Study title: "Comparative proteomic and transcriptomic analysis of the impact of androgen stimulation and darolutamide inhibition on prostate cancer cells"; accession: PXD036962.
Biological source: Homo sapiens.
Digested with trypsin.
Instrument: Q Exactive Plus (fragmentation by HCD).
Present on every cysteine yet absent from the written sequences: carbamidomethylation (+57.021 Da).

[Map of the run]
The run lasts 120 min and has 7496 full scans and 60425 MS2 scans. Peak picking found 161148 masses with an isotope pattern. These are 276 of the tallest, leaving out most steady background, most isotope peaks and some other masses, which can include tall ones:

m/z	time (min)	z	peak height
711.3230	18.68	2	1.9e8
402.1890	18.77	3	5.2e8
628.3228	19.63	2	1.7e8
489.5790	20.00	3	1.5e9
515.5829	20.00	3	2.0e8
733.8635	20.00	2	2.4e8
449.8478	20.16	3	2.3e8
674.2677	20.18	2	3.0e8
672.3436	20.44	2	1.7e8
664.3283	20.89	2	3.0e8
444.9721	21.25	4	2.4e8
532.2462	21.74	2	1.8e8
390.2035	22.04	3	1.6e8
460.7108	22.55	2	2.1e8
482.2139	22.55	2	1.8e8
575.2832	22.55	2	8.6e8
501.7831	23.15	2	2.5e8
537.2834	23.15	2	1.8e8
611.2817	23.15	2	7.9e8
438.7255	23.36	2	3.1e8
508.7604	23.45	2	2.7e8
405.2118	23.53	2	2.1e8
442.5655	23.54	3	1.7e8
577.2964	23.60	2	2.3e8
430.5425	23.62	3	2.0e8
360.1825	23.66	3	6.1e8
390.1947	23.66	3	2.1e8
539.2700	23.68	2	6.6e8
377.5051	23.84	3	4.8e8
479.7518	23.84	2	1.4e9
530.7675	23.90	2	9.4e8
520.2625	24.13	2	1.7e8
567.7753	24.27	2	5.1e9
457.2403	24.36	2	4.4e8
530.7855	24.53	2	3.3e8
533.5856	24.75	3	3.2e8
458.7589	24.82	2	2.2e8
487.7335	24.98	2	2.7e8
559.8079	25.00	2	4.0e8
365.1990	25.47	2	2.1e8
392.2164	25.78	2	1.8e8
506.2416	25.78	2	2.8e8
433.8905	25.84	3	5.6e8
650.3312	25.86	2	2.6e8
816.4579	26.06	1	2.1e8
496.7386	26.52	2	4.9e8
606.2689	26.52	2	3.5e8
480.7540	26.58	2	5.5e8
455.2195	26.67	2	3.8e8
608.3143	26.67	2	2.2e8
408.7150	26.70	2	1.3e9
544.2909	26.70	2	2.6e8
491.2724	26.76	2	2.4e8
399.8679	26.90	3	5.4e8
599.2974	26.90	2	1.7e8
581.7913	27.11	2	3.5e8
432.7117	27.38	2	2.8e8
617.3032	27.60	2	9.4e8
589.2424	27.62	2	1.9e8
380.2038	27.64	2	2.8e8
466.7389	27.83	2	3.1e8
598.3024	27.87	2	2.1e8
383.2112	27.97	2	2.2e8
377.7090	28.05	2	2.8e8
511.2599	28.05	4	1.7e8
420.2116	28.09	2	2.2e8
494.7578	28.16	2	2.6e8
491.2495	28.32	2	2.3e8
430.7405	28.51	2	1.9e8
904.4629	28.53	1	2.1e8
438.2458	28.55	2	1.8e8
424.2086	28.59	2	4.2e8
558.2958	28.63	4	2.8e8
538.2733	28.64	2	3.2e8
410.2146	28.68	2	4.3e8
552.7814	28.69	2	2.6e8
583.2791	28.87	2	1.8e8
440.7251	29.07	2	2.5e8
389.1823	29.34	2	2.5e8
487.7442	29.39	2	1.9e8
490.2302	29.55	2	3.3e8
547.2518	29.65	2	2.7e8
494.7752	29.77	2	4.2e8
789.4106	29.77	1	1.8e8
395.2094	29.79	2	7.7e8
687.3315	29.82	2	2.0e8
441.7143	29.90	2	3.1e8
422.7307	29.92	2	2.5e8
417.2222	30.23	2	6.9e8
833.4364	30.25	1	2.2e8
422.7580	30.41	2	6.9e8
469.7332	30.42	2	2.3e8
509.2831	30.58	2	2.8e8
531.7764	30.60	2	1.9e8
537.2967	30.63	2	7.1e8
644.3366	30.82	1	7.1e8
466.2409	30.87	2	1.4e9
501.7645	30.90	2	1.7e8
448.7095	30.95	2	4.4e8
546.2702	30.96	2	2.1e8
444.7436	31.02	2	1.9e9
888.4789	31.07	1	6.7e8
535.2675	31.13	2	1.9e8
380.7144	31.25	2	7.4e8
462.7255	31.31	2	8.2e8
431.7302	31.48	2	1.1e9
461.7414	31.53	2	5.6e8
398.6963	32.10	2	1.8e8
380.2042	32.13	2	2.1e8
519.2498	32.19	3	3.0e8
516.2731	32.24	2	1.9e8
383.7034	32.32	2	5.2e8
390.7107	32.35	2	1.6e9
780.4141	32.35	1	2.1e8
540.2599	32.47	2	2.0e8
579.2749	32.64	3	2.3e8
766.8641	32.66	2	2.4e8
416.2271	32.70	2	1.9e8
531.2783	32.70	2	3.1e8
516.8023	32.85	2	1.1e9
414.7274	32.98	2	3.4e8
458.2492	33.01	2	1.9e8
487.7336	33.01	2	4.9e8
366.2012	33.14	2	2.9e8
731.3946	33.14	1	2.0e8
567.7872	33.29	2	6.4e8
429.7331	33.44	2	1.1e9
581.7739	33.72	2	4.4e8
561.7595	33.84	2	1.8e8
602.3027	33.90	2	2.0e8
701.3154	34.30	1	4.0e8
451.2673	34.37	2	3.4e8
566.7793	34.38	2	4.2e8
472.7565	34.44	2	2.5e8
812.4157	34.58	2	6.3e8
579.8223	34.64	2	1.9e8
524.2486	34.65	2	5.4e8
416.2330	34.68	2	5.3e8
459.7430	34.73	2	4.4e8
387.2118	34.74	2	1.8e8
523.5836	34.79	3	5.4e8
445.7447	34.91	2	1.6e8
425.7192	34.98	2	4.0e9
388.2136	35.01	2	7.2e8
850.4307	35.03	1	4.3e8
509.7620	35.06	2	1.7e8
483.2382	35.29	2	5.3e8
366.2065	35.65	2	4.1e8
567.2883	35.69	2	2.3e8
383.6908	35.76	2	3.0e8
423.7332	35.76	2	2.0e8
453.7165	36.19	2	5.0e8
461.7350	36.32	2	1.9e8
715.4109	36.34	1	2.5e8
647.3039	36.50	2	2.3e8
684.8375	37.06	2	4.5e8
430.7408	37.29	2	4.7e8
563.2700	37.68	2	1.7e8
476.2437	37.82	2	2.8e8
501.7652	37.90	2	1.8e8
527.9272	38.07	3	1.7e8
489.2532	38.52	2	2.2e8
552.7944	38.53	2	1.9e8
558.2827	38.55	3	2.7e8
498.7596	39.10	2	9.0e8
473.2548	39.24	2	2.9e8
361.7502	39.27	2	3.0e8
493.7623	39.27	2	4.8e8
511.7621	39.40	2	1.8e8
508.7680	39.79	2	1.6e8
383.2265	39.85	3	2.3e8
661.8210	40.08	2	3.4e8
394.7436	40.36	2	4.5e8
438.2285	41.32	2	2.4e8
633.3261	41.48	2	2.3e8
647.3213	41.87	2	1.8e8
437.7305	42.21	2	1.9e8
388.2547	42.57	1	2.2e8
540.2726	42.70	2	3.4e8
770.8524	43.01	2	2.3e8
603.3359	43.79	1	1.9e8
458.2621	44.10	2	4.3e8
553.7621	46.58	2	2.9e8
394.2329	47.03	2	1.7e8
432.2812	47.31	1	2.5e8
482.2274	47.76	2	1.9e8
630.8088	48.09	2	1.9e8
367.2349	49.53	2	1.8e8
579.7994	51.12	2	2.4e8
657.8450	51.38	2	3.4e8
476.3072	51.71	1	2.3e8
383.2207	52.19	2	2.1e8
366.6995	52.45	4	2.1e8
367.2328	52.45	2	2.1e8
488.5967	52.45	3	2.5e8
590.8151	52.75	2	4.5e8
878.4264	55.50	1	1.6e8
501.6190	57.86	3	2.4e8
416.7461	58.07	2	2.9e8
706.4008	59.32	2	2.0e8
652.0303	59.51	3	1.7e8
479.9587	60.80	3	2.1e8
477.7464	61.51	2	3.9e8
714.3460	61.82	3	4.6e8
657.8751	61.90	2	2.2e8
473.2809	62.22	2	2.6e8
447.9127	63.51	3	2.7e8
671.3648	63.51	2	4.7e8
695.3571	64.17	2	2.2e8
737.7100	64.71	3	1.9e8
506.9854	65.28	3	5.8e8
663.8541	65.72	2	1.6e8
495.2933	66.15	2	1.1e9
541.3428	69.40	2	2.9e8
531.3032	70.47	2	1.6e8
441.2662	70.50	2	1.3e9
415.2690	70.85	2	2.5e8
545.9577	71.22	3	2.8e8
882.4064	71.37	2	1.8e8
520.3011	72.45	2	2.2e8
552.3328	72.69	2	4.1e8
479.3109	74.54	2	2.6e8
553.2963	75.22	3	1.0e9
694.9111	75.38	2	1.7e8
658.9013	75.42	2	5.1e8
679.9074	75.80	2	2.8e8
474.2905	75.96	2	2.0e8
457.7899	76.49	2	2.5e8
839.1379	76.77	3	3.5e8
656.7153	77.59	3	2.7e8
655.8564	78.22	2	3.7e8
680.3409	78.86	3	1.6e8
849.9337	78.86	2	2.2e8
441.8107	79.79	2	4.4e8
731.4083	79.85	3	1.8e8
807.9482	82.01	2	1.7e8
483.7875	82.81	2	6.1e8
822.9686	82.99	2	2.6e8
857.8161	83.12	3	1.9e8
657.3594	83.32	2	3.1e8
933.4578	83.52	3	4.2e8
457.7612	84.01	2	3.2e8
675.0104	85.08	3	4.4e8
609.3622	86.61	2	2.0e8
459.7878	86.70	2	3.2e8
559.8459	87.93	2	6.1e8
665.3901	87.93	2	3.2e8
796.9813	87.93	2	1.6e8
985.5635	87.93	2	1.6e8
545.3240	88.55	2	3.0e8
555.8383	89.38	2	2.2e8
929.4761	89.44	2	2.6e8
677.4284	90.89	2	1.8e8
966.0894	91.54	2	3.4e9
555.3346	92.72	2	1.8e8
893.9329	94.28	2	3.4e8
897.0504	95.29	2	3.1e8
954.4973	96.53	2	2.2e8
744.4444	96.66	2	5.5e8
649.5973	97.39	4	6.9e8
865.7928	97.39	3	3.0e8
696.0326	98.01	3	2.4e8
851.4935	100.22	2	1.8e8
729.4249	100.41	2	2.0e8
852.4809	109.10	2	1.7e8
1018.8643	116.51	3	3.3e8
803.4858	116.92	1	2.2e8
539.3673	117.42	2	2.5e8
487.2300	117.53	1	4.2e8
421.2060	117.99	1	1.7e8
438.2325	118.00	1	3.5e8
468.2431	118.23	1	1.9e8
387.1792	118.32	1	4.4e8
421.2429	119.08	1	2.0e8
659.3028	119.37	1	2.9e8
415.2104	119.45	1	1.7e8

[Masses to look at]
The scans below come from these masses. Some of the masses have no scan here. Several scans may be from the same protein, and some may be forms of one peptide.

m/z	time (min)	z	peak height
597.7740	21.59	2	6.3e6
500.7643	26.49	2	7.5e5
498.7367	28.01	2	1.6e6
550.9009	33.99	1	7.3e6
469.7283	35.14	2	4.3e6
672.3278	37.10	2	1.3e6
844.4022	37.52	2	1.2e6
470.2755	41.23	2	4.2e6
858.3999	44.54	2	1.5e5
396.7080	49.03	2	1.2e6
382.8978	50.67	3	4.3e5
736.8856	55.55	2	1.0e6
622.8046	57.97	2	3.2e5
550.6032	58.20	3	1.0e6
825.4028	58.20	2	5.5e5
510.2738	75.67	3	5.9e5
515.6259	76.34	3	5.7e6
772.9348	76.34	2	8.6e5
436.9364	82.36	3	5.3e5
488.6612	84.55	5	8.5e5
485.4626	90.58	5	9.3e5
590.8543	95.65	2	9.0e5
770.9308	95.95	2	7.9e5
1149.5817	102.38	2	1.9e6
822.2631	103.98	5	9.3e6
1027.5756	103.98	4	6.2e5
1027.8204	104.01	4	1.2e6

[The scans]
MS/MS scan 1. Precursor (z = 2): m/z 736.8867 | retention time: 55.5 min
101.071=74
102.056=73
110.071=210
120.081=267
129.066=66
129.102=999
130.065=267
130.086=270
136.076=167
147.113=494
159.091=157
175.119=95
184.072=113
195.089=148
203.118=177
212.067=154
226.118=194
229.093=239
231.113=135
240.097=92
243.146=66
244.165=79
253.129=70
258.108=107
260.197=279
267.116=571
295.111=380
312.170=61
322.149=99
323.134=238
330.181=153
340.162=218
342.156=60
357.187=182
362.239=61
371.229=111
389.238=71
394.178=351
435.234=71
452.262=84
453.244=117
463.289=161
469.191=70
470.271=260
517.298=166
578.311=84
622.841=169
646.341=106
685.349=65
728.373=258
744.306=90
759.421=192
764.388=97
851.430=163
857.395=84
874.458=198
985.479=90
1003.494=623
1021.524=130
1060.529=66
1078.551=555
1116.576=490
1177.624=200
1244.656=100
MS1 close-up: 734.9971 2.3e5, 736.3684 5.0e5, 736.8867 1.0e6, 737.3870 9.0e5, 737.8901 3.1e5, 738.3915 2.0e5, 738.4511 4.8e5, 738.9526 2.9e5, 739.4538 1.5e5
Leading candidate: NNKIEDLEQEIK (almost certain, 99%)
Peak identities:
129.10	y1-H2O+
1003.49	y8+
147.11	y1+
1116.58	y9+
260.20	y2+
130.09	y1-NH3+
470.27	b4+
728.37	parent-NH3++
229.09	b2+
340.16	b3-NH3+
874.46	y7+
759.42	y6+
357.19	b3+
622.84	y10++
517.30	y4+
212.07	b2-NH3+
453.24	b4-NH3+
371.23	y3-H2O+
646.34	y5+
985.48	y8-H2O+
452.26	b4-H2O+
101.07	Imm-Q
102.06	Imm-E
389.24	y3+

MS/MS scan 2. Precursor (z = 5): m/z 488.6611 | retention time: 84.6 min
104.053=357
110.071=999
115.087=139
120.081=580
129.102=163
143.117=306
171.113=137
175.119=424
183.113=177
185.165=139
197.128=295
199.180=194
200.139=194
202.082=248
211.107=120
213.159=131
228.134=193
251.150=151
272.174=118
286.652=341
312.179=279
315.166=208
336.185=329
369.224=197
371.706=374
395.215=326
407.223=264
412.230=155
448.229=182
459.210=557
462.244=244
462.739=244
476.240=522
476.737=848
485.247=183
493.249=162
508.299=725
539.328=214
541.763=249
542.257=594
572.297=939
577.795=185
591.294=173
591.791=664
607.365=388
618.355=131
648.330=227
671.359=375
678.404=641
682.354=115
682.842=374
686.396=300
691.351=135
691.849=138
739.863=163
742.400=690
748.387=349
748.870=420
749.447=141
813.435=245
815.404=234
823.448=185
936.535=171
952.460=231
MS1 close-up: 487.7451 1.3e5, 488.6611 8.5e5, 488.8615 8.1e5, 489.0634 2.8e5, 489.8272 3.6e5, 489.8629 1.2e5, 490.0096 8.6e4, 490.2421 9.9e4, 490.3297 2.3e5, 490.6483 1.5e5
Leading candidate: QINHPELHMVLSNLAAVLM[Oxidation]HR (highly likely, 90%)
Peak identities:
110.07	Imm-H
572.30	y4+
476.74	b8-NH3++
508.30	y4-CH4SO+
742.40	y6+
591.79	b10-NH3++
678.40	y6-CH4SO+
542.26	b9-NH3++
459.21	y3+
476.24	b8-H2O++
175.12	y1+
748.87	b13-NH3++
607.37	y5-CH4SO+
671.36	y5+
371.71	y6++
104.05	Imm-M
286.65	y4++
336.19	y5++
395.22	y3-CH4SO+
143.12	internal AV-CO
312.18	y2+
407.22	y7++
541.76	b9-H2O++
202.08	internal SN
813.44	y7+
462.24	internal INHP
815.40	b7-NH3+
952.46	b8-NH3+
648.33	b11-NH3++
315.17	internal LSN
200.14	internal IN-CO
228.13	internal IN
485.25	b8++
591.29	b10-H2O++
493.25	b4+
251.15	internal LH
185.17	internal VL-CO
691.85	b12-NH3++
171.11	internal AV
691.35	b12-H2O++
213.16	internal VL

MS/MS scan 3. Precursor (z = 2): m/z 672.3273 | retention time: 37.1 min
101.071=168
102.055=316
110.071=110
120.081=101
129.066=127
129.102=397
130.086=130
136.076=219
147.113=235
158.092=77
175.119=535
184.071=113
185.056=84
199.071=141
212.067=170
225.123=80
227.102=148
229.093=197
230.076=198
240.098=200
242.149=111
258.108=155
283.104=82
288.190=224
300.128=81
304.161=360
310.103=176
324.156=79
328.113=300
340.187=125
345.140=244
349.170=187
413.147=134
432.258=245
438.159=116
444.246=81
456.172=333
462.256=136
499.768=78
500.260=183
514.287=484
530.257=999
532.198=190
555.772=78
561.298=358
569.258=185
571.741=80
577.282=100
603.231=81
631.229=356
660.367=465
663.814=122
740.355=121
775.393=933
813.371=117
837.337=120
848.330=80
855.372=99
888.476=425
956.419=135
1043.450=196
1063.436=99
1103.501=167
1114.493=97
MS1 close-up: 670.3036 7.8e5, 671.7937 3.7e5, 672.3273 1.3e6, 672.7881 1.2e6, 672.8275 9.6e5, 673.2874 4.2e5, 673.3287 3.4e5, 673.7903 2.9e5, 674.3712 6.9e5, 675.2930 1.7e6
Leading candidate: [Gln->pyro-Glu]-QSEQLDVEKER (almost certain, 99%)
Peak identities:
775.39	y6+
175.12	y1+
660.37	y5+
888.48	y7+
304.16	y2+
561.30	y4+
456.17	b4+
102.06	Imm-E
328.11	b3+
432.26	y3+
345.14	internal SEQ
569.26	b5+
500.26	y8-NH3++
310.10	b3-H2O+
101.07	Imm-Q
199.07	b2+
663.81	parent-NH3++
438.16	b4-H2O+
499.77	y8-H2O++
158.09	y1-NH3+
Another precursor seems to contribute: NNASTDYDLSDK [z=2] - y1+ 147.11, b2+ 229.09, b3+ 300.13, y3+ 349.17, y4+ 462.26, y5+ 577.28, y7+ 855.37, y8+ 956.42, y9+ 1043.45, y10+ 1114.49

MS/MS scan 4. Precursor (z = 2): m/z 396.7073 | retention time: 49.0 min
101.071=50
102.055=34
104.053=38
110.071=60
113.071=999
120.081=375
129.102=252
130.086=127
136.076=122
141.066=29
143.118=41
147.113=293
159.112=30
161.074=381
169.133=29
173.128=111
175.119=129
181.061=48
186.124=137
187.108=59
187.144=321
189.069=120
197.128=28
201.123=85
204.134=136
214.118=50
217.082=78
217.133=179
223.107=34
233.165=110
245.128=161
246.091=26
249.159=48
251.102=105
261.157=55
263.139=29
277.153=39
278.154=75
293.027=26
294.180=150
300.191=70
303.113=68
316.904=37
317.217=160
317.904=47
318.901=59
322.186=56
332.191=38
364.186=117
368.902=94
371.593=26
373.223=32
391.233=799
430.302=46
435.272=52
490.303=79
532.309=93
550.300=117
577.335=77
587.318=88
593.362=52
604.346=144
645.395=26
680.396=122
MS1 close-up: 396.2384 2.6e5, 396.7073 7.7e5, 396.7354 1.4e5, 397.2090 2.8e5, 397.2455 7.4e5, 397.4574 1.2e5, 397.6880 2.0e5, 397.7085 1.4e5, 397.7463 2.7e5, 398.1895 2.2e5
Leading candidate: GMNVPFK (almost certain, 99%)
Peak identities:
391.23	y3+
161.07	a2+
120.08	Imm-F
147.11	y1+
129.10	y1-H2O+
294.18	y2+
604.35	y5+
130.09	y1-NH3+
189.07	b2+
587.32	y5-NH3+
490.30	y4+
303.11	b3+
277.15	y2-NH3+
104.05	Imm-M
373.22	y3-H2O+

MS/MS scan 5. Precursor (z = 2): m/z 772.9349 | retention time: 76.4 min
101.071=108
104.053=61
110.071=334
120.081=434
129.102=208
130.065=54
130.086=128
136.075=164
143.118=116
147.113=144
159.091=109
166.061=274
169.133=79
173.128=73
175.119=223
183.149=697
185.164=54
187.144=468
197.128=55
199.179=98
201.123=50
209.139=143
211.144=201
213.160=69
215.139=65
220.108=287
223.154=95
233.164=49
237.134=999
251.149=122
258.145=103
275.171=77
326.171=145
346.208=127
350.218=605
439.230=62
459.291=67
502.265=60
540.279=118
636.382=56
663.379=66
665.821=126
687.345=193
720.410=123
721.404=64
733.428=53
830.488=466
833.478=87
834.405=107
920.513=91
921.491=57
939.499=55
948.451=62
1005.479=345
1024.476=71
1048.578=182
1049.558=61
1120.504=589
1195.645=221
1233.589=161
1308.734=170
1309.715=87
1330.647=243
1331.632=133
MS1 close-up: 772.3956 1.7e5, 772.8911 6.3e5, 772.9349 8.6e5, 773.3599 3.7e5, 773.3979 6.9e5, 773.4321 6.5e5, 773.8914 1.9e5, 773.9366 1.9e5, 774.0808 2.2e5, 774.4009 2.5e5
Leading candidate: VHLFGASLGGFLAQK (almost certain, 99%)
Peak identities:
237.13	b2+
350.22	b3+
120.08	Imm-F
110.07	Imm-H
1195.65	y12+
129.10	y1-H2O+
1048.58	y11+
1308.73	y13+
147.11	y1+
209.14	a2+
130.09	y1-NH3+
346.21	y3+
101.07	Imm-Q
258.15	y2-NH3+
920.51	y9+
275.17	y2+
459.29	y4+
663.38	y6+
921.49	b10-H2O+
939.50	b10+
Another precursor seems to contribute: TIPIDGNFFTYTR [z=2] - y1+ 175.12, b2+ 215.14, y3+ 439.23, y4+ 540.28, y5+ 687.35, y7+ 948.45, y8+ 1005.48, y9+ 1120.50, y10+ 1233.59, y11+ 1330.65

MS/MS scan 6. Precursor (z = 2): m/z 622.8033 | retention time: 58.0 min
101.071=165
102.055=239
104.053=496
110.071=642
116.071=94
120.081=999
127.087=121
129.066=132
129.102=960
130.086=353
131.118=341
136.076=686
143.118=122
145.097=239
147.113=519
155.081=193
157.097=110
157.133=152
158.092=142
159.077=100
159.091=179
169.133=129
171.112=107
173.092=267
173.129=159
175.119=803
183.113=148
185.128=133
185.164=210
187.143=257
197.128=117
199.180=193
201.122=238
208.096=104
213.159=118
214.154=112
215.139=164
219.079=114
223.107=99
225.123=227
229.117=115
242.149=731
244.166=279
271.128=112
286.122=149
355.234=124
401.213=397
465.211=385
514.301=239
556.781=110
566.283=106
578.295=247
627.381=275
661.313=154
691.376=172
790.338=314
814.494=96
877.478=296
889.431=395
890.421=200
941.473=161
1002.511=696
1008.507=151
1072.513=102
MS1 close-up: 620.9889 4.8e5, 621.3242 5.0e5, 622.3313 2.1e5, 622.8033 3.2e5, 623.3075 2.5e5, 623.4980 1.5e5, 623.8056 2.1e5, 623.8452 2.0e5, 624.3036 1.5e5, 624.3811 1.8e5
Leading candidate: ATMSYLLGGGM[Oxidation]K (almost certain, 99%)
Peak identities:
129.10	y1-H2O+
136.08	Imm-Y
147.11	y1+
104.05	Imm-M
401.21	y5-CH4SO+
465.21	y5+
130.09	y1-NH3+
877.48	y9-CH4SO+
627.38	y7-CH4SO+
173.09	b2+
578.30	y6+
145.10	a2+
155.08	b2-H2O+
691.38	y7+
941.47	y9+
286.12	b3-H2O+
1072.51	y10+

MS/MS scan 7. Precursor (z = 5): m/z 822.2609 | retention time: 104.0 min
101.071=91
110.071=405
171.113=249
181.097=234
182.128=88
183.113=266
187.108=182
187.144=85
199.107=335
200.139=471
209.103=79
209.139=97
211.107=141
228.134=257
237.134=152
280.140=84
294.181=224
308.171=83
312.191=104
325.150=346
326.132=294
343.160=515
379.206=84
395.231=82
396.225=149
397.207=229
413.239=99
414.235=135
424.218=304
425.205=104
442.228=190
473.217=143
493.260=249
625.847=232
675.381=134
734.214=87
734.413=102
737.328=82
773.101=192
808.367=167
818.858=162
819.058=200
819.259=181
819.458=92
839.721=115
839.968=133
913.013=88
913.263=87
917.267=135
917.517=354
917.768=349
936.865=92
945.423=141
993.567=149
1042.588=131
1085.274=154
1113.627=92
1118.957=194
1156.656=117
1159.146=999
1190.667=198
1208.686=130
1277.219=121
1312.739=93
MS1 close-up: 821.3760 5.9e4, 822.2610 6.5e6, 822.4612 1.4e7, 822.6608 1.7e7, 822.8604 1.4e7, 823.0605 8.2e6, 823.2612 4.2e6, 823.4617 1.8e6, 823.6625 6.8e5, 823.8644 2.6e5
Leading candidate: QVDVPTLTGAFGILAAHVPTLQVLRPGLVVVHAEDGTTSK (highly likely, 90%)
Peak identities:
1159.15	y22++
343.16	b3+
200.14	a2+
110.07	Imm-H
325.15	b3-H2O+
199.11	internal PT
424.22	b4-H2O+
326.13	b3-NH3+
228.13	b2+
171.11	internal GI
493.26	y5+
181.10	internal PT-H2O
294.18	internal PTL-H2O
819.06	parent-NH3^5 iso1
1118.96	y33+++
773.10	y22+++
442.23	b4+
819.26	parent-NH3^5 iso2
808.37	y8+
818.86	parent-NH3^5
1085.27	y32+++
237.13	internal HV
993.57	y29+++
473.22	y9++
211.11	b2-NH3+
945.42	y9+
414.24	a4+
1042.59	y30+++
1208.69	y23++
1277.22	y24++
1156.66	y34+++
312.19	internal PTL
425.21	b4-NH3+
413.24	internal PTLT
209.14	internal HV-CO
1312.74	y25++
819.46	parent-NH3^5 iso3
936.87	y27+++
101.07	a1+
280.14	internal AAH
379.21	internal AAHV
308.17	internal AHV
737.33	y7+
209.10	internal AH

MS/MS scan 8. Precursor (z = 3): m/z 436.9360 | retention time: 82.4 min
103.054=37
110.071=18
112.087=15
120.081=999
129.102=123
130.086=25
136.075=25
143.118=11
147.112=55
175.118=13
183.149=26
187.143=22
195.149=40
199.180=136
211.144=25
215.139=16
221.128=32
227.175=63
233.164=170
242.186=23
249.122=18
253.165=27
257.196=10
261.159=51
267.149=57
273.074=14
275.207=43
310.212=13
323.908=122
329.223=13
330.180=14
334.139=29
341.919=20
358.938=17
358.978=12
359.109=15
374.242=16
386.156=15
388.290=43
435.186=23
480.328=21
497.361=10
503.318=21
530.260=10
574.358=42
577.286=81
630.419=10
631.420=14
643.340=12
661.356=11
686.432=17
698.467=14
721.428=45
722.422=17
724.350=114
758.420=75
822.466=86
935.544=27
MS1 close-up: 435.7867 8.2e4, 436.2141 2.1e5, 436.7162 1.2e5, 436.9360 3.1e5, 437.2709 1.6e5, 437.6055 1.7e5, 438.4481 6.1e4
Leading candidate: FLLLTFADLKK (almost certain, 99%)
Peak identities:
120.08	Imm-F
233.16	a2+
199.18	internal LL-CO
129.10	y1-H2O+
822.47	y7+
227.18	internal LL
147.11	y1+
261.16	b2+
721.43	y6+
275.21	y2+
388.29	y3+
574.36	y5+
221.13	internal TF-CO
334.14	internal FAD
130.09	y1-NH3+
435.19	internal TFAD
242.19	internal LK
187.14	internal LT-CO
503.32	y4+
249.12	internal TF
374.24	b3+
215.14	internal LT
257.20	y2-H2O+

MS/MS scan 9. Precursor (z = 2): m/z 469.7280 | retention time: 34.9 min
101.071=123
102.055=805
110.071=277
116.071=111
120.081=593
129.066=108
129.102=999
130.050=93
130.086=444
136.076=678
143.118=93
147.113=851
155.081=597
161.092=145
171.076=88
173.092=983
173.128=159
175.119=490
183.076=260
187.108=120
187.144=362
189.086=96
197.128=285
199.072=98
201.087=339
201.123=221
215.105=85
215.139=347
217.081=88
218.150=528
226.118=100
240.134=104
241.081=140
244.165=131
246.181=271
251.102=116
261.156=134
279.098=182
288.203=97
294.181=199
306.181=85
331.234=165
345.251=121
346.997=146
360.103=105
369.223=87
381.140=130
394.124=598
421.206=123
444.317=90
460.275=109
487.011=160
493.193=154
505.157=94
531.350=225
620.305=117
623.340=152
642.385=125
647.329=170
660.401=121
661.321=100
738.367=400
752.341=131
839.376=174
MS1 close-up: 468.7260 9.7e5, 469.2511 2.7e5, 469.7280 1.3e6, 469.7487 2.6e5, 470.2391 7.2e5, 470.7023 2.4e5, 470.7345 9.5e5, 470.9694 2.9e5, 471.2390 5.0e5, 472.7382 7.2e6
Leading candidate: AEDYDVVK (almost certain, 99%)
Peak identities:
129.10	y1-H2O+
173.09	a2+
147.11	y1+
102.06	Imm-E
136.08	Imm-Y
394.12	internal DYD
130.09	y1-NH3+
738.37	y6+
201.09	b2+
246.18	y2+
183.08	b2-H2O+
493.19	internal DYDV
623.34	y5+
345.25	y3+
460.28	y4+

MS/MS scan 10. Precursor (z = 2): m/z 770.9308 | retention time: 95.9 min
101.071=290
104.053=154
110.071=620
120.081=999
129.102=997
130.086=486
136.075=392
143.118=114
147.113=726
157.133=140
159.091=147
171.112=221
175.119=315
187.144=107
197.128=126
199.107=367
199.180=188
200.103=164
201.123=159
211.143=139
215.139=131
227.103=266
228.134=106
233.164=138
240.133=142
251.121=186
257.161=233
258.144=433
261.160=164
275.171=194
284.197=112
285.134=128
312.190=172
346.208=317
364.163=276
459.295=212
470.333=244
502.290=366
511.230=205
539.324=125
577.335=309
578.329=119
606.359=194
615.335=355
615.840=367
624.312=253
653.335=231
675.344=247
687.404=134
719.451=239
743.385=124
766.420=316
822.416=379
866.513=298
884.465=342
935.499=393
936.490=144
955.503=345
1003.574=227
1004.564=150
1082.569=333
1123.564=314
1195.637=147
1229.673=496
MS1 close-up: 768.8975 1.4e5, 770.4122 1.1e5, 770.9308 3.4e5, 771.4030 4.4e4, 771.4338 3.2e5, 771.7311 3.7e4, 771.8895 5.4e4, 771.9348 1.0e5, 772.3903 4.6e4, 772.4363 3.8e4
Leading candidate: [Formyl]-GLLPEHFLFLAQK (highly likely, 85%) / other (less likely, 15%)
Peak identities:
120.08	Imm-F
129.10	y1-H2O+
147.11	y1+
110.07	Imm-H
1229.67	y10+
130.09	y1-NH3+
258.14	y2-NH3+
935.50	b8+
822.42	b7+
615.84	y10++ iso1
199.11	b2+
502.29	y8++
615.34	y10++
1082.57	b9+
346.21	y3+
866.51	y7+
101.07	Imm-Q
364.16	internal PEH
227.10	internal PE
624.31	internal PEHFL
675.34	b6+
719.45	y6+
257.16	y2-H2O+
1003.57	y8+
171.11	a2+
459.30	y4+
511.23	internal PEHF
275.17	y2+
606.36	y5+
312.19	b3+
200.10	internal AQ
261.16	internal FL
1195.64	b10+
211.14	internal LP
233.16	internal FL-CO
285.13	internal HF
284.20	a3+

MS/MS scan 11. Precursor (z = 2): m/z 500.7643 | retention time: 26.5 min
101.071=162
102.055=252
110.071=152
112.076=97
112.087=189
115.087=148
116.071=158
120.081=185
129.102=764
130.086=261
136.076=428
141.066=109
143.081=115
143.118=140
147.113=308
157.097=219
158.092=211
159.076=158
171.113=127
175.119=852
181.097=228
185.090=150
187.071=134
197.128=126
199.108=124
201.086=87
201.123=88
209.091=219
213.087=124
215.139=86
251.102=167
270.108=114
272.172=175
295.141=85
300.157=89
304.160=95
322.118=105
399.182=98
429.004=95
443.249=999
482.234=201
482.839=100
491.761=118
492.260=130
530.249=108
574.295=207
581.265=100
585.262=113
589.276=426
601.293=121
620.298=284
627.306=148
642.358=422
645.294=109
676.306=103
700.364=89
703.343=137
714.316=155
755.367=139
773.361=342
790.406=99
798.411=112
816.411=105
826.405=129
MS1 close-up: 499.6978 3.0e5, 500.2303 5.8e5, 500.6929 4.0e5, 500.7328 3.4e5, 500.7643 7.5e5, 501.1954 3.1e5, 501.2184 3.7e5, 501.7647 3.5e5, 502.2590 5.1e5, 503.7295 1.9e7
Leading candidate: [Formyl]-RLEAEQAR (more likely than not, 65%) / other (less likely, 35%)
Peak identities:
175.12	y1+
102.06	Imm-E
158.09	y1-NH3+
574.30	y5+
112.09	Imm-R-NH3
101.07	Imm-Q
627.31	b5+
755.37	b6+
703.34	y6+
492.26	parent-H2O++ iso1
826.41	b7+
491.76	parent-H2O++
798.41	y7-H2O+

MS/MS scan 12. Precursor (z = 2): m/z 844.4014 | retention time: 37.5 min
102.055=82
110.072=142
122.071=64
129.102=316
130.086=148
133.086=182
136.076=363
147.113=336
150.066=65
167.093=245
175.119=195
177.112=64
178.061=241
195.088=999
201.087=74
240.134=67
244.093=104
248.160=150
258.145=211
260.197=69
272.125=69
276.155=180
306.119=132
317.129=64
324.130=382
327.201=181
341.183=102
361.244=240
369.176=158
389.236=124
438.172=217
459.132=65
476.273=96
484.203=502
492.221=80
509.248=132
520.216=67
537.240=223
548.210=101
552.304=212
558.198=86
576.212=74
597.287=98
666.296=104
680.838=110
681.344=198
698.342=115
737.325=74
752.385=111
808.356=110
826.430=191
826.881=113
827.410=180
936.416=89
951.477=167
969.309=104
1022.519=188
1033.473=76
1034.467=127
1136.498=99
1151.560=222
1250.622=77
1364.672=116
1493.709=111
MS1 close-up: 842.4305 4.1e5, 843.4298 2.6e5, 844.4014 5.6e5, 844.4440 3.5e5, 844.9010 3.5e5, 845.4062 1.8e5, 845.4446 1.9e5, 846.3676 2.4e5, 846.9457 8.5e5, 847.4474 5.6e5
Leading candidate: GHENVEAAQAEYIEK (almost certain, 99%)
Peak identities:
195.09	b2+
324.13	b3+
136.08	Imm-Y
147.11	y1+
129.10	y1-H2O+
167.09	a2+
537.24	b5+
1151.56	y10+
438.17	b4+
552.30	y4+
258.15	y2-H2O+
681.34	y5+
1022.52	y9+
276.16	y2+
951.48	y8+
130.09	y1-NH3+
110.07	Imm-H
509.25	a5+
306.12	b3-H2O+
389.24	y3+
1364.67	y12+
1493.71	y13+
752.39	y6+
808.36	b8+
244.09	internal EN
1136.50	b11+
936.42	b9+
102.06	Imm-E
1250.62	y11+
737.33	b7+
201.09	internal EA
272.13	internal EAA
520.22	b5-NH3+

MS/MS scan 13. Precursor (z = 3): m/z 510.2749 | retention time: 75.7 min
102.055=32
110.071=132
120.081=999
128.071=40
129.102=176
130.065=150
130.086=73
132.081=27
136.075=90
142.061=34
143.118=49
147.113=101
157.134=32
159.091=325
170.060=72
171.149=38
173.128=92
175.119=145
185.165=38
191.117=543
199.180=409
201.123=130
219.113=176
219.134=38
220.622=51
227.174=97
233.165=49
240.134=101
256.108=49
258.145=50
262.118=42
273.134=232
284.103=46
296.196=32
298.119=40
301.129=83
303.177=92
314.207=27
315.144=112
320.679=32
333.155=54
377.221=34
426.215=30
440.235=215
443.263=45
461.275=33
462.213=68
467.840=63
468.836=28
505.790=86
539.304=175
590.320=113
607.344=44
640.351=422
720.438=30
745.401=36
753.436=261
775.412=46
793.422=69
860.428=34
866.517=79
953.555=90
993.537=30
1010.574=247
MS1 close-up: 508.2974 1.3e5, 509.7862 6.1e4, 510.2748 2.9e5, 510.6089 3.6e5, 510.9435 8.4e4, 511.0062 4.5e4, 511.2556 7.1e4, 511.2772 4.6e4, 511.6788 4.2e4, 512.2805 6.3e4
Leading candidate: AFNWGSLLTVHQR (almost certain, 99%)
Peak identities:
120.08	Imm-F
191.12	a2+
640.35	y5+
199.18	internal LL-CO
159.09	Imm-W
753.44	y6+
1010.57	y9+
273.13	internal NW-CO
440.24	y3+
219.11	b2+
539.30	y4+
175.12	y1+
110.07	Imm-H
201.12	internal SL
590.32	y10-NH3++
315.14	b3-H2O+
240.13	internal GSL-H2O
227.17	internal LL
173.13	internal SL-CO
303.18	y2+
953.56	y8+
505.79	y9++
301.13	internal NW
866.52	y7+
333.16	b3+
220.62	y3++
258.15	internal GSL
262.12	internal FN
377.22	y6++
296.20	internal SLL-H2O
320.68	y5++
993.54	y9-NH3+
314.21	internal SLL

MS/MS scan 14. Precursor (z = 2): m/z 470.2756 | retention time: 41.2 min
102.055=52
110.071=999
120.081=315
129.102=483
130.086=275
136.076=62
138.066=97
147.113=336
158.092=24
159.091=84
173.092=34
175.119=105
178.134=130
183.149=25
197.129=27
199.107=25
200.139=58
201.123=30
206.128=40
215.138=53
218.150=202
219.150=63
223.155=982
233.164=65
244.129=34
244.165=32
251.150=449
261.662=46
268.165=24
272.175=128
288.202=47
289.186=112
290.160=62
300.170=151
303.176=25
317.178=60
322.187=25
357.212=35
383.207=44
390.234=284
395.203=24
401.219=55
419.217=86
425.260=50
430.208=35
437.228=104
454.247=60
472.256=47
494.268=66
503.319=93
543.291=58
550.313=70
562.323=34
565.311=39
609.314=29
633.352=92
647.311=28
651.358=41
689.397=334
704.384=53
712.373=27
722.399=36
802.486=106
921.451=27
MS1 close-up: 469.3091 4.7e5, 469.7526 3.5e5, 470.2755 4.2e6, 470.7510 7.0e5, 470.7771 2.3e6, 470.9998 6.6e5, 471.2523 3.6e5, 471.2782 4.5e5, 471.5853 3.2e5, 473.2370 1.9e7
Leading candidate: HIWITAAK (almost certain, 99%)
Peak identities:
110.07	Imm-H
223.16	a2+
129.10	y1-H2O+
251.15	b2+
147.11	y1+
689.40	y6+
390.23	y4+
130.09	y1-NH3+
218.15	y2+
300.17	internal IW
272.18	internal IW-CO
289.19	y3+
802.49	y7+
437.23	b3+
503.32	y5+
633.35	b5-H2O+
419.22	b3-H2O+
159.09	Imm-W
550.31	b4+
317.18	b5-H2O++
200.14	y2-H2O+
401.22	internal WIT
215.14	internal IT
704.38	b6-H2O+
472.26	internal WITA
383.21	internal WIT-H2O
651.36	b5+
722.40	b6+
357.21	internal ITAA
244.13	internal TAA
173.09	internal TA
201.12	y2-NH3+
197.13	internal IT-H2O

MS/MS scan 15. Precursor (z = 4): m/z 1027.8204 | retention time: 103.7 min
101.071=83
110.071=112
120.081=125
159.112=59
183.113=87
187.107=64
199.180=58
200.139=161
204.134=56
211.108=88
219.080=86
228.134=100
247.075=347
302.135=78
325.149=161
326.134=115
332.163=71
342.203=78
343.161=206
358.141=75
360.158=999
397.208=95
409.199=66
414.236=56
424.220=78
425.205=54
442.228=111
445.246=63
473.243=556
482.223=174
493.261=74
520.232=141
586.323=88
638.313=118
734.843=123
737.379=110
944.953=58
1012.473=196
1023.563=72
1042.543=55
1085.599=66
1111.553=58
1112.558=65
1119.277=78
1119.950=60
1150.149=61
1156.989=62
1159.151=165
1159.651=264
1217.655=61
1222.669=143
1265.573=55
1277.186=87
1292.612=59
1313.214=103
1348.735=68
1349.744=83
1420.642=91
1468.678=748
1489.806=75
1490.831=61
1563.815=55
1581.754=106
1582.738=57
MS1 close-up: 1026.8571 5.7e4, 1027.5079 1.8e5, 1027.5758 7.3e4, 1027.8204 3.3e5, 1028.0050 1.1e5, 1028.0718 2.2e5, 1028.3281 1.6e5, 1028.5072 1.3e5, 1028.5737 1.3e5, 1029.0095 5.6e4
Leading candidate: QVDVPTLTGAFGILAAHVPTLQVLRPGLVVVHAEDGTTSK selected as M+1 (less likely, 25%) / QVDVPTLTGAFGILAAHVPTLQ[Deamidated]VLRPGLVVVHAEDGTTSK (less likely, 20%) / other (about even, 55%)
Peak identities (first sequence):
360.16	y7-H2O++
1159.65	y22++ iso1
343.16	b3+
1159.15	y22++
325.15	b3-H2O+
200.14	a2+
1222.67	y36+++
120.08	Imm-F
326.13	b3-NH3+
110.07	Imm-H
442.23	b4+
228.13	b2+
211.11	b2-NH3+
101.07	a1+
424.22	b4-H2O+
493.26	y5+
1112.56	b11-NH3+
1150.15	y22-H2O++
414.24	a4+
425.21	b4-NH3+

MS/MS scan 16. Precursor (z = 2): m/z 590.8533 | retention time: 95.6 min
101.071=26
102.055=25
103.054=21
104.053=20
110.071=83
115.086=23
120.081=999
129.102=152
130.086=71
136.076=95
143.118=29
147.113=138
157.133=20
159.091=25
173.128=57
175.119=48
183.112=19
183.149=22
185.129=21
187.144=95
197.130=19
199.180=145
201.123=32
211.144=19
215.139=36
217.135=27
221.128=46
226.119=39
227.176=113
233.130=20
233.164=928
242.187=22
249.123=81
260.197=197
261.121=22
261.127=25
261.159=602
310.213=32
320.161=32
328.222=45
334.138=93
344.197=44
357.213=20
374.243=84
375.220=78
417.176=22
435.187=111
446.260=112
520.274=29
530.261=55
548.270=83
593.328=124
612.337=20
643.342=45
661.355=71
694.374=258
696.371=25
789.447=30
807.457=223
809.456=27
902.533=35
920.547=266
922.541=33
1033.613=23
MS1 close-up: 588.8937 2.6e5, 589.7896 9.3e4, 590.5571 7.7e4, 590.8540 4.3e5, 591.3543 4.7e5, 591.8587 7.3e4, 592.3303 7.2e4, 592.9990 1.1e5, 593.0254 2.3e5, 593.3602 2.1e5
Compared with scan 8, the neutral mass is about 128.09 Da lighter. Shared peaks include that scan's b2+, b3+ and y1+. Moved by the same mass: scan 8's y3+ to 260.20 (y2+ here), y4+ to 375.22 (y3+ here), y5+ to 446.26 (y4+ here), y6+ to 593.33 (y5+ here), y7+ to 694.37 (y6+ here).
Leading candidate: FLLLTFADLK (almost certain, 99%)
Peak identities:
120.08	Imm-F
233.16	a2+
261.16	b2+
920.55	y8+
694.37	y6+
807.46	y7+
260.20	y2+
129.10	y1-H2O+
199.18	internal LL-CO
147.11	y1+
593.33	y5+
227.18	internal LL
446.26	y4+
435.19	internal TFAD
187.14	internal LT-CO
334.14	internal FAD
374.24	b3+
249.12	internal TF
375.22	y3+
130.09	y1-NH3+
221.13	internal TF-CO
328.22	internal LLT
215.14	internal LT
902.53	y8-H2O+
310.21	internal LLT-H2O
320.16	internal TFA
789.45	y7-H2O+
242.19	y2-H2O+
357.21	y3-H2O+
197.13	internal LT-H2O

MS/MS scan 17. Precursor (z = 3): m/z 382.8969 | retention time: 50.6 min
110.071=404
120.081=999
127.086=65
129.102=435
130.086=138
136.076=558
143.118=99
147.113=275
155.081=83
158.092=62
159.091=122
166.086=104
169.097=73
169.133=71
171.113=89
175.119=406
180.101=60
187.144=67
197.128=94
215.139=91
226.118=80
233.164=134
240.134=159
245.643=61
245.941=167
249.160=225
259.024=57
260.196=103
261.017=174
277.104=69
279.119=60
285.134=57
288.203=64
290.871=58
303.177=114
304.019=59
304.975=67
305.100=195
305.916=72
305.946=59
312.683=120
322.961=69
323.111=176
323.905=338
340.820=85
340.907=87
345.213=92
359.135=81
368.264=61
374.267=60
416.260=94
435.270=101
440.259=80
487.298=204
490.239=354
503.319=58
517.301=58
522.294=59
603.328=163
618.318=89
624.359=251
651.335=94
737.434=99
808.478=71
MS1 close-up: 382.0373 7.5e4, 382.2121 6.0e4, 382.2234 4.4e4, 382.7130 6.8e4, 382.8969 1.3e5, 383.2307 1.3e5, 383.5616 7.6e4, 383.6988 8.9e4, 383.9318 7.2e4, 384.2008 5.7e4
Leading candidate: LGPAALHALGAR (almost certain, 99%)
Peak identities:
175.12	y1+
110.07	Imm-H
624.36	y6+
487.30	y5+
240.13	internal PAA
312.68	y6++
303.18	y3+
435.27	internal LHAL
143.12	a2+
737.43	y7+
416.26	y4+
171.11	b2+
440.26	y9++
226.12	internal GPA
808.48	y8+
158.09	y1-NH3+
517.30	y11++

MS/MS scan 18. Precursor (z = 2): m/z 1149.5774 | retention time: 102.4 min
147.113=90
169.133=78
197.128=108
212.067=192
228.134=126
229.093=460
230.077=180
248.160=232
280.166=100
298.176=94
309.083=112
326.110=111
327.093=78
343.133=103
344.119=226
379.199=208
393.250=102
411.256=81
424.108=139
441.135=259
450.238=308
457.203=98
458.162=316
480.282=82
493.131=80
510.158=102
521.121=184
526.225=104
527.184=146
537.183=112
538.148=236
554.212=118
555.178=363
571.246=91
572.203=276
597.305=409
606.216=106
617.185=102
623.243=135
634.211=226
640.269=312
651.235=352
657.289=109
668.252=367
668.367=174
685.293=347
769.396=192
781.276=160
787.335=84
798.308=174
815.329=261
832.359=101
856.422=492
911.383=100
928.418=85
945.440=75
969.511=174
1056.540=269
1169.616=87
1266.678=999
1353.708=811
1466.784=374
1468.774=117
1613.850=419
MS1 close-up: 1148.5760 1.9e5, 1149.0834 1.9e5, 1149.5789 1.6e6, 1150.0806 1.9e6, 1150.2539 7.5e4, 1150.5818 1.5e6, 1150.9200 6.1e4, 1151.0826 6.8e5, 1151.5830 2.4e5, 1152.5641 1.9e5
Leading candidate: NNNDNIFLSPLSISTAFAMTK (almost certain, 99%)
Peak identities:
1266.68	y12+
1353.71	y13+
856.42	y8+
229.09	b2+
1613.85	y15+
597.31	y5+
1466.78	y14+
555.18	b5-NH3+
685.29	b6+
458.16	b4+
450.24	y4+
572.20	b5+
1056.54	y10+
815.33	b7-NH3+
441.14	b4-NH3+
248.16	y2+
344.12	internal NND
379.20	y3+
212.07	b2-NH3+
769.40	y7+
230.08	internal ND
969.51	y9+
228.13	internal NI
326.11	b3-NH3+
343.13	b3+
832.36	b7+
280.17	internal LSP-H2O
457.20	internal NDNI
298.18	internal LSP
147.11	y1+
1169.62	y11+
928.42	b8-NH3+
411.26	internal LSPL
945.44	b8+

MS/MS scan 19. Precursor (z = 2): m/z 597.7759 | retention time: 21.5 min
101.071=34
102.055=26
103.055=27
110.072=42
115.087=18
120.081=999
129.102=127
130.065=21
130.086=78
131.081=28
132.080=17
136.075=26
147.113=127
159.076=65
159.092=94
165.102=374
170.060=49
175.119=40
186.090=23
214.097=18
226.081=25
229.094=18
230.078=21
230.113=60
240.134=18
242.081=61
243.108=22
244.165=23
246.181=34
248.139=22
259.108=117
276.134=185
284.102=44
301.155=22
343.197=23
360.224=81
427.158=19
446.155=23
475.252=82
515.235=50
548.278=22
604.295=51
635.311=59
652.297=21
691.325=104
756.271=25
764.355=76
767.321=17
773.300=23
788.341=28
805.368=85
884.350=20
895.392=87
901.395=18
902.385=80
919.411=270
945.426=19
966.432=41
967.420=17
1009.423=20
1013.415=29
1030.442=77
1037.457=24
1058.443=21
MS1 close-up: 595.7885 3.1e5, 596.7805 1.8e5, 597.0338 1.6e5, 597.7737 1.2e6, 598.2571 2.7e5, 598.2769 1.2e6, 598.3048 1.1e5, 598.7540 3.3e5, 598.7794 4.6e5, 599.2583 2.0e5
Leading candidate: FQNNSEDNVK (almost certain, 99%)
Peak identities:
120.08	Imm-F
919.41	y8+
276.13	b2+
147.11	y1+
129.10	y1-H2O+
259.11	b2-NH3+
691.33	y6+
805.37	y7+
475.25	y4+
360.22	y3+
902.39	y8-NH3+
130.09	y1-NH3+
604.30	y5+
515.24	y9-H2O++
101.07	Imm-Q
246.18	y2+
788.34	y7-NH3+
102.06	Imm-E
343.20	y3-NH3+
446.16	internal NSED
248.14	a2+
243.11	internal QN
230.08	internal DN
901.40	y8-H2O+
229.09	internal NN

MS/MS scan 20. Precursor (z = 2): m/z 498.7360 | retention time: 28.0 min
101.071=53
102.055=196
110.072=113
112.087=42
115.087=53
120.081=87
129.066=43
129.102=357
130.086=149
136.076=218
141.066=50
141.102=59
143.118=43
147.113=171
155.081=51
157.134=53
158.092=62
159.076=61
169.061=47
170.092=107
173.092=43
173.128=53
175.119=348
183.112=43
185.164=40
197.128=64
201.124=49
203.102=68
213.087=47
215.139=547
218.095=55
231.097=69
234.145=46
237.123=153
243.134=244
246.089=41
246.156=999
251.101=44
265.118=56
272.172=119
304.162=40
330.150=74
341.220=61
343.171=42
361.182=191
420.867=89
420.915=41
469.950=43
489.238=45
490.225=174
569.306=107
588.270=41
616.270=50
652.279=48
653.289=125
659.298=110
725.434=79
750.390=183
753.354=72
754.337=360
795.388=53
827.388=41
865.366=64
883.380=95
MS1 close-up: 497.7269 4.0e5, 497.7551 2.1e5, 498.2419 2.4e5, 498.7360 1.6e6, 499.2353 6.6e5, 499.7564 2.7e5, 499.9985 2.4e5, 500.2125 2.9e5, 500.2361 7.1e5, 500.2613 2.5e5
Leading candidate: LETYEN[Deamidated]AR (almost certain, 99%)
Peak identities:
246.16	y2+
215.14	a2+
754.34	y6+
175.12	y1+
243.13	b2+
136.08	Imm-Y
102.06	Imm-E
361.18	y3+
490.23	y4+
237.12	internal TY-CO
653.29	y5+
883.38	y7+
231.10	internal ET
203.10	internal ET-CO
865.37	y7-H2O+
158.09	y1-NH3+
265.12	internal TY
213.09	internal ET-H2O
489.24	b4-H2O+
112.09	Imm-R-NH3
343.17	y3-H2O+

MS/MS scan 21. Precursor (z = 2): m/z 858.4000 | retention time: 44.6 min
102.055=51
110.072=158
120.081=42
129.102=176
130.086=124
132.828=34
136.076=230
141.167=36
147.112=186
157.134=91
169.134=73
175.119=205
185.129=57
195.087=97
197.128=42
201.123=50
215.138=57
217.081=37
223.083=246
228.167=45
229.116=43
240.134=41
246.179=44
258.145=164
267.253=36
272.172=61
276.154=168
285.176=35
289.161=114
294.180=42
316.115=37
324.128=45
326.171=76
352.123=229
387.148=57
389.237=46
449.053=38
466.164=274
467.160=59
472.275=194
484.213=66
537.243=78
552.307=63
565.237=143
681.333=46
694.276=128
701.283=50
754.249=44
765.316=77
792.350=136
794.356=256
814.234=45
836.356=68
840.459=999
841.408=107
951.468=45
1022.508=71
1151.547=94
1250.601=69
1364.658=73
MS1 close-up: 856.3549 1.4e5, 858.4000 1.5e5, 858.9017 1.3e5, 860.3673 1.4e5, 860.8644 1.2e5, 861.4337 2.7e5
Against scan 12, the neutral mass is about 28.00 Da heavier. The peaks in common include scan 12's y3+, y4+, y5+, y8+, y9+, y10+, y11+ and y12+. Shifted by that mass: that scan's b2+ to 223.08, b3+ to 352.12, b4+ to 466.16, b5+ to 565.24, b7+ to 765.32.
Leading candidate: [Formyl]-GHENVEAAQAEYIEK (highly likely, 90%)
Peak identities:
466.16	b4+
223.08	b2+
136.08	Imm-Y
352.12	b3+
147.11	y1+
129.10	y1-H2O+
276.15	y2+
258.15	y2-H2O+
110.07	Imm-H
565.24	b5+
694.28	b6+
130.09	y1-NH3+
195.09	a2+
1151.55	y10+
765.32	b7+
1364.66	y12+
1022.51	y9+
1250.60	y11+
836.36	b8+
552.31	y4+
102.06	Imm-E
201.12	internal VE-CO
389.24	y3+
681.33	y5+
951.47	y8+
324.13	a3+
229.12	internal VE

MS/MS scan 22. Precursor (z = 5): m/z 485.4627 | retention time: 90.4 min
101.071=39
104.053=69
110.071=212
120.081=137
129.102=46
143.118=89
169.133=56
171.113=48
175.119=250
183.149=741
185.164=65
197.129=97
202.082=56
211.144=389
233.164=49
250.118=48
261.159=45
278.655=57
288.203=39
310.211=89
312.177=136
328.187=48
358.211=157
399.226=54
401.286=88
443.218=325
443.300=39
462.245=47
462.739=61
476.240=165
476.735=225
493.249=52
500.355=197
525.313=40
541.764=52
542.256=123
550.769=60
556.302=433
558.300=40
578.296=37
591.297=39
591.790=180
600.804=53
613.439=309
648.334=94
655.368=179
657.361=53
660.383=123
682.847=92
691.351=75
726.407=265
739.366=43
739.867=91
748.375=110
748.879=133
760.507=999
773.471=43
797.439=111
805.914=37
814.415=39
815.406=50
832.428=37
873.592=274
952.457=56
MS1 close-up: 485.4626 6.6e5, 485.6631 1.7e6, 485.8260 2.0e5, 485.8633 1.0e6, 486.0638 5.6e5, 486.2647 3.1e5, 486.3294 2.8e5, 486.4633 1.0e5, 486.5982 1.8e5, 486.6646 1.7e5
Relative to scan 2, this peptide measures about 15.99 Da lighter. The peaks in common include scan 2's b4+, y1+ and y2+. Shifted by that mass, divided by the ion's charge: that scan's y3+ to 443.22, y4+ to 556.30, y4++ to 278.66, y5+ to 655.37, y5++ to 328.19.
Leading candidate: QINHPELHMVLSNLAAVLMHR (almost certain, 99%)
Peak identities:
556.30	y4+
443.22	y3+
726.41	y6+
175.12	y1+
476.74	b8-NH3++
110.07	Imm-H
591.79	b10-NH3++
655.37	y5+
476.24	b8-H2O++
312.18	y2+
748.88	b13-H2O++ iso1
542.26	b9-NH3++
797.44	y7+
748.38	b13-H2O++
648.33	b11-NH3++
143.12	internal AV-CO
691.35	b12-H2O++
104.05	Imm-M
550.77	b9++
278.66	y4++
202.08	internal SN
952.46	b8-NH3+
399.23	y7++
541.76	b9-H2O++
493.25	b4+
815.41	b7-NH3+
328.19	y5++
171.11	internal AV
462.25	internal INHP
814.42	b7-H2O+
101.07	a1+
591.30	b10-H2O++
832.43	b7+

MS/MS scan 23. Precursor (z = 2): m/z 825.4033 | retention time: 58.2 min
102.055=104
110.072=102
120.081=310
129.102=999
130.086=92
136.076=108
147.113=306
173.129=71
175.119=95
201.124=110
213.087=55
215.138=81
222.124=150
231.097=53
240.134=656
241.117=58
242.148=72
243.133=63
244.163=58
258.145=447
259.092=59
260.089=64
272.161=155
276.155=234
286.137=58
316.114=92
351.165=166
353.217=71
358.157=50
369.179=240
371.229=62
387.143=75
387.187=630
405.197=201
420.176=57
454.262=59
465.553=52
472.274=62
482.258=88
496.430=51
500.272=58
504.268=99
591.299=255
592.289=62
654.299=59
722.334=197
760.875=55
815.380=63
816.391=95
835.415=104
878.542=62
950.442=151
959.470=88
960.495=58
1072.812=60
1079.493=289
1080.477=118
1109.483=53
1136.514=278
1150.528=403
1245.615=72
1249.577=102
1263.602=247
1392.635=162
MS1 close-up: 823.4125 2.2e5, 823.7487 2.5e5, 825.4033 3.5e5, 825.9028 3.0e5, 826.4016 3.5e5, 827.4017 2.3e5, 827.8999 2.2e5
Leading candidate: EKELAEDIMSVEEK (almost certain, 99%)
Peak identities:
129.10	y1-H2O+
240.13	b2-H2O+
387.19	b3+
258.15	b2+
1150.53	y10+
147.11	y1+
1079.49	y9+
591.30	y5+
1263.60	y11+
369.18	b3-H2O+
276.16	y2+
405.20	y3+
722.33	y6+
1392.64	y12+
950.44	y8+
835.42	y7+
102.06	a1+
504.27	y4+
816.39	parent-H2O++
316.11	internal AED
130.09	y1-NH3+
482.26	b4-H2O+
215.14	internal EL-CO
1245.62	b11+
353.22	internal KEL-H2O
815.38	b7+
243.13	internal EL
371.23	internal KEL
472.27	a4+
259.09	internal EE
500.27	b4+
241.12	b2-NH3+
760.88	y13++
231.10	internal EE-CO

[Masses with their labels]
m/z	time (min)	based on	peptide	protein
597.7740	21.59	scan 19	FQNNSEDNVK	GCC2
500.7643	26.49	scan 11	[Formyl]-RLEAEQAR (uncertain)	MAP7, if the peptide is right
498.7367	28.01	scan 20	LETYEN[Deamidated]AR	PRPF6
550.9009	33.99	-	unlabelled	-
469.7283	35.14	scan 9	AEDYDVVK	ROCK2
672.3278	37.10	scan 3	[Gln->pyro-Glu]-QSEQLDVEKER	GCC2
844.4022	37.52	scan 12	GHENVEAAQAEYIEK	PCCB
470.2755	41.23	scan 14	HIWITAAK	PRPF6
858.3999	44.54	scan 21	[Formyl]-GHENVEAAQAEYIEK	PCCB
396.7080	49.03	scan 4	GMNVPFK	LAMTOR4
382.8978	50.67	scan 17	LGPAALHALGAR	AFG2B
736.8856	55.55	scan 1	NNKIEDLEQEIK	GCC2
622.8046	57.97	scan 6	ATMSYLLGGGM[Oxidation]K	TTC19
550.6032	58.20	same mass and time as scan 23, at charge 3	EKELAEDIMSVEEK	TTC19
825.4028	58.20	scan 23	EKELAEDIMSVEEK	TTC19
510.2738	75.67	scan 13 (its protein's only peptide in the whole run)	AFNWGSLLTVHQR	ZNF841 (rests on one peptide)
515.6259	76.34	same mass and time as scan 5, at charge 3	VHLFGASLGGFLAQK	SPG21
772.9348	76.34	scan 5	VHLFGASLGGFLAQK	SPG21
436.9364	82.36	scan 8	FLLLTFADLKK	ATG7
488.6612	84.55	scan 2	QINHPELHMVLSNLAAVLM[Oxidation]HR	TTC19
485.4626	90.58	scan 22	QINHPELHMVLSNLAAVLMHR	TTC19
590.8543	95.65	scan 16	FLLLTFADLK	ATG7
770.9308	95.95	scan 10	[Formyl]-GLLPEHFLFLAQK	STAT6
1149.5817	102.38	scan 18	NNNDNIFLSPLSISTAFAMTK	SERPINC1 of Bos taurus, a contaminant
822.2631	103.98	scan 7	QVDVPTLTGAFGILAAHVPTLQVLRPGLVVVHAEDGTTSK	ATP5F1D
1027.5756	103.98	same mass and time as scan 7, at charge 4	QVDVPTLTGAFGILAAHVPTLQVLRPGLVVVHAEDGTTSK	ATP5F1D
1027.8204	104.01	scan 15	QVDVPTLTGAFGILAAHVPTLQVLRPGLVVVHAEDGTTSK selected as M+1 (only a guess)	ATP5F1D, if the peptide is right

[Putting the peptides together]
- Scans 1, 3 and 19: 3 peptides of GRIP and coiled-coil domain-containing protein 2 (GCC2, Q8IWJ2). These scans cover residues 172-181, 1029-1039 and 1180-1191 of its 1684 residues.
- Scans 2, 6, 22 and 23: 3 peptides of Tetratricopeptide repeat protein 19, mitochondrial (TTC19, Q6DKK2). These scans cover residues 161-172, 216-229 and 311-331 of its 380 residues.
- Scans 8 and 16: 2 peptides of Ubiquitin-like modifier-activating enzyme ATG7 (ATG7, O95352). These scans cover residues 131-141 of its 703 residues.
- Scans 14 and 20: 2 peptides of Pre-mRNA-processing factor 6 (PRPF6, O94906). These scans cover residues 443-450 and 465-472 of its 941 residues.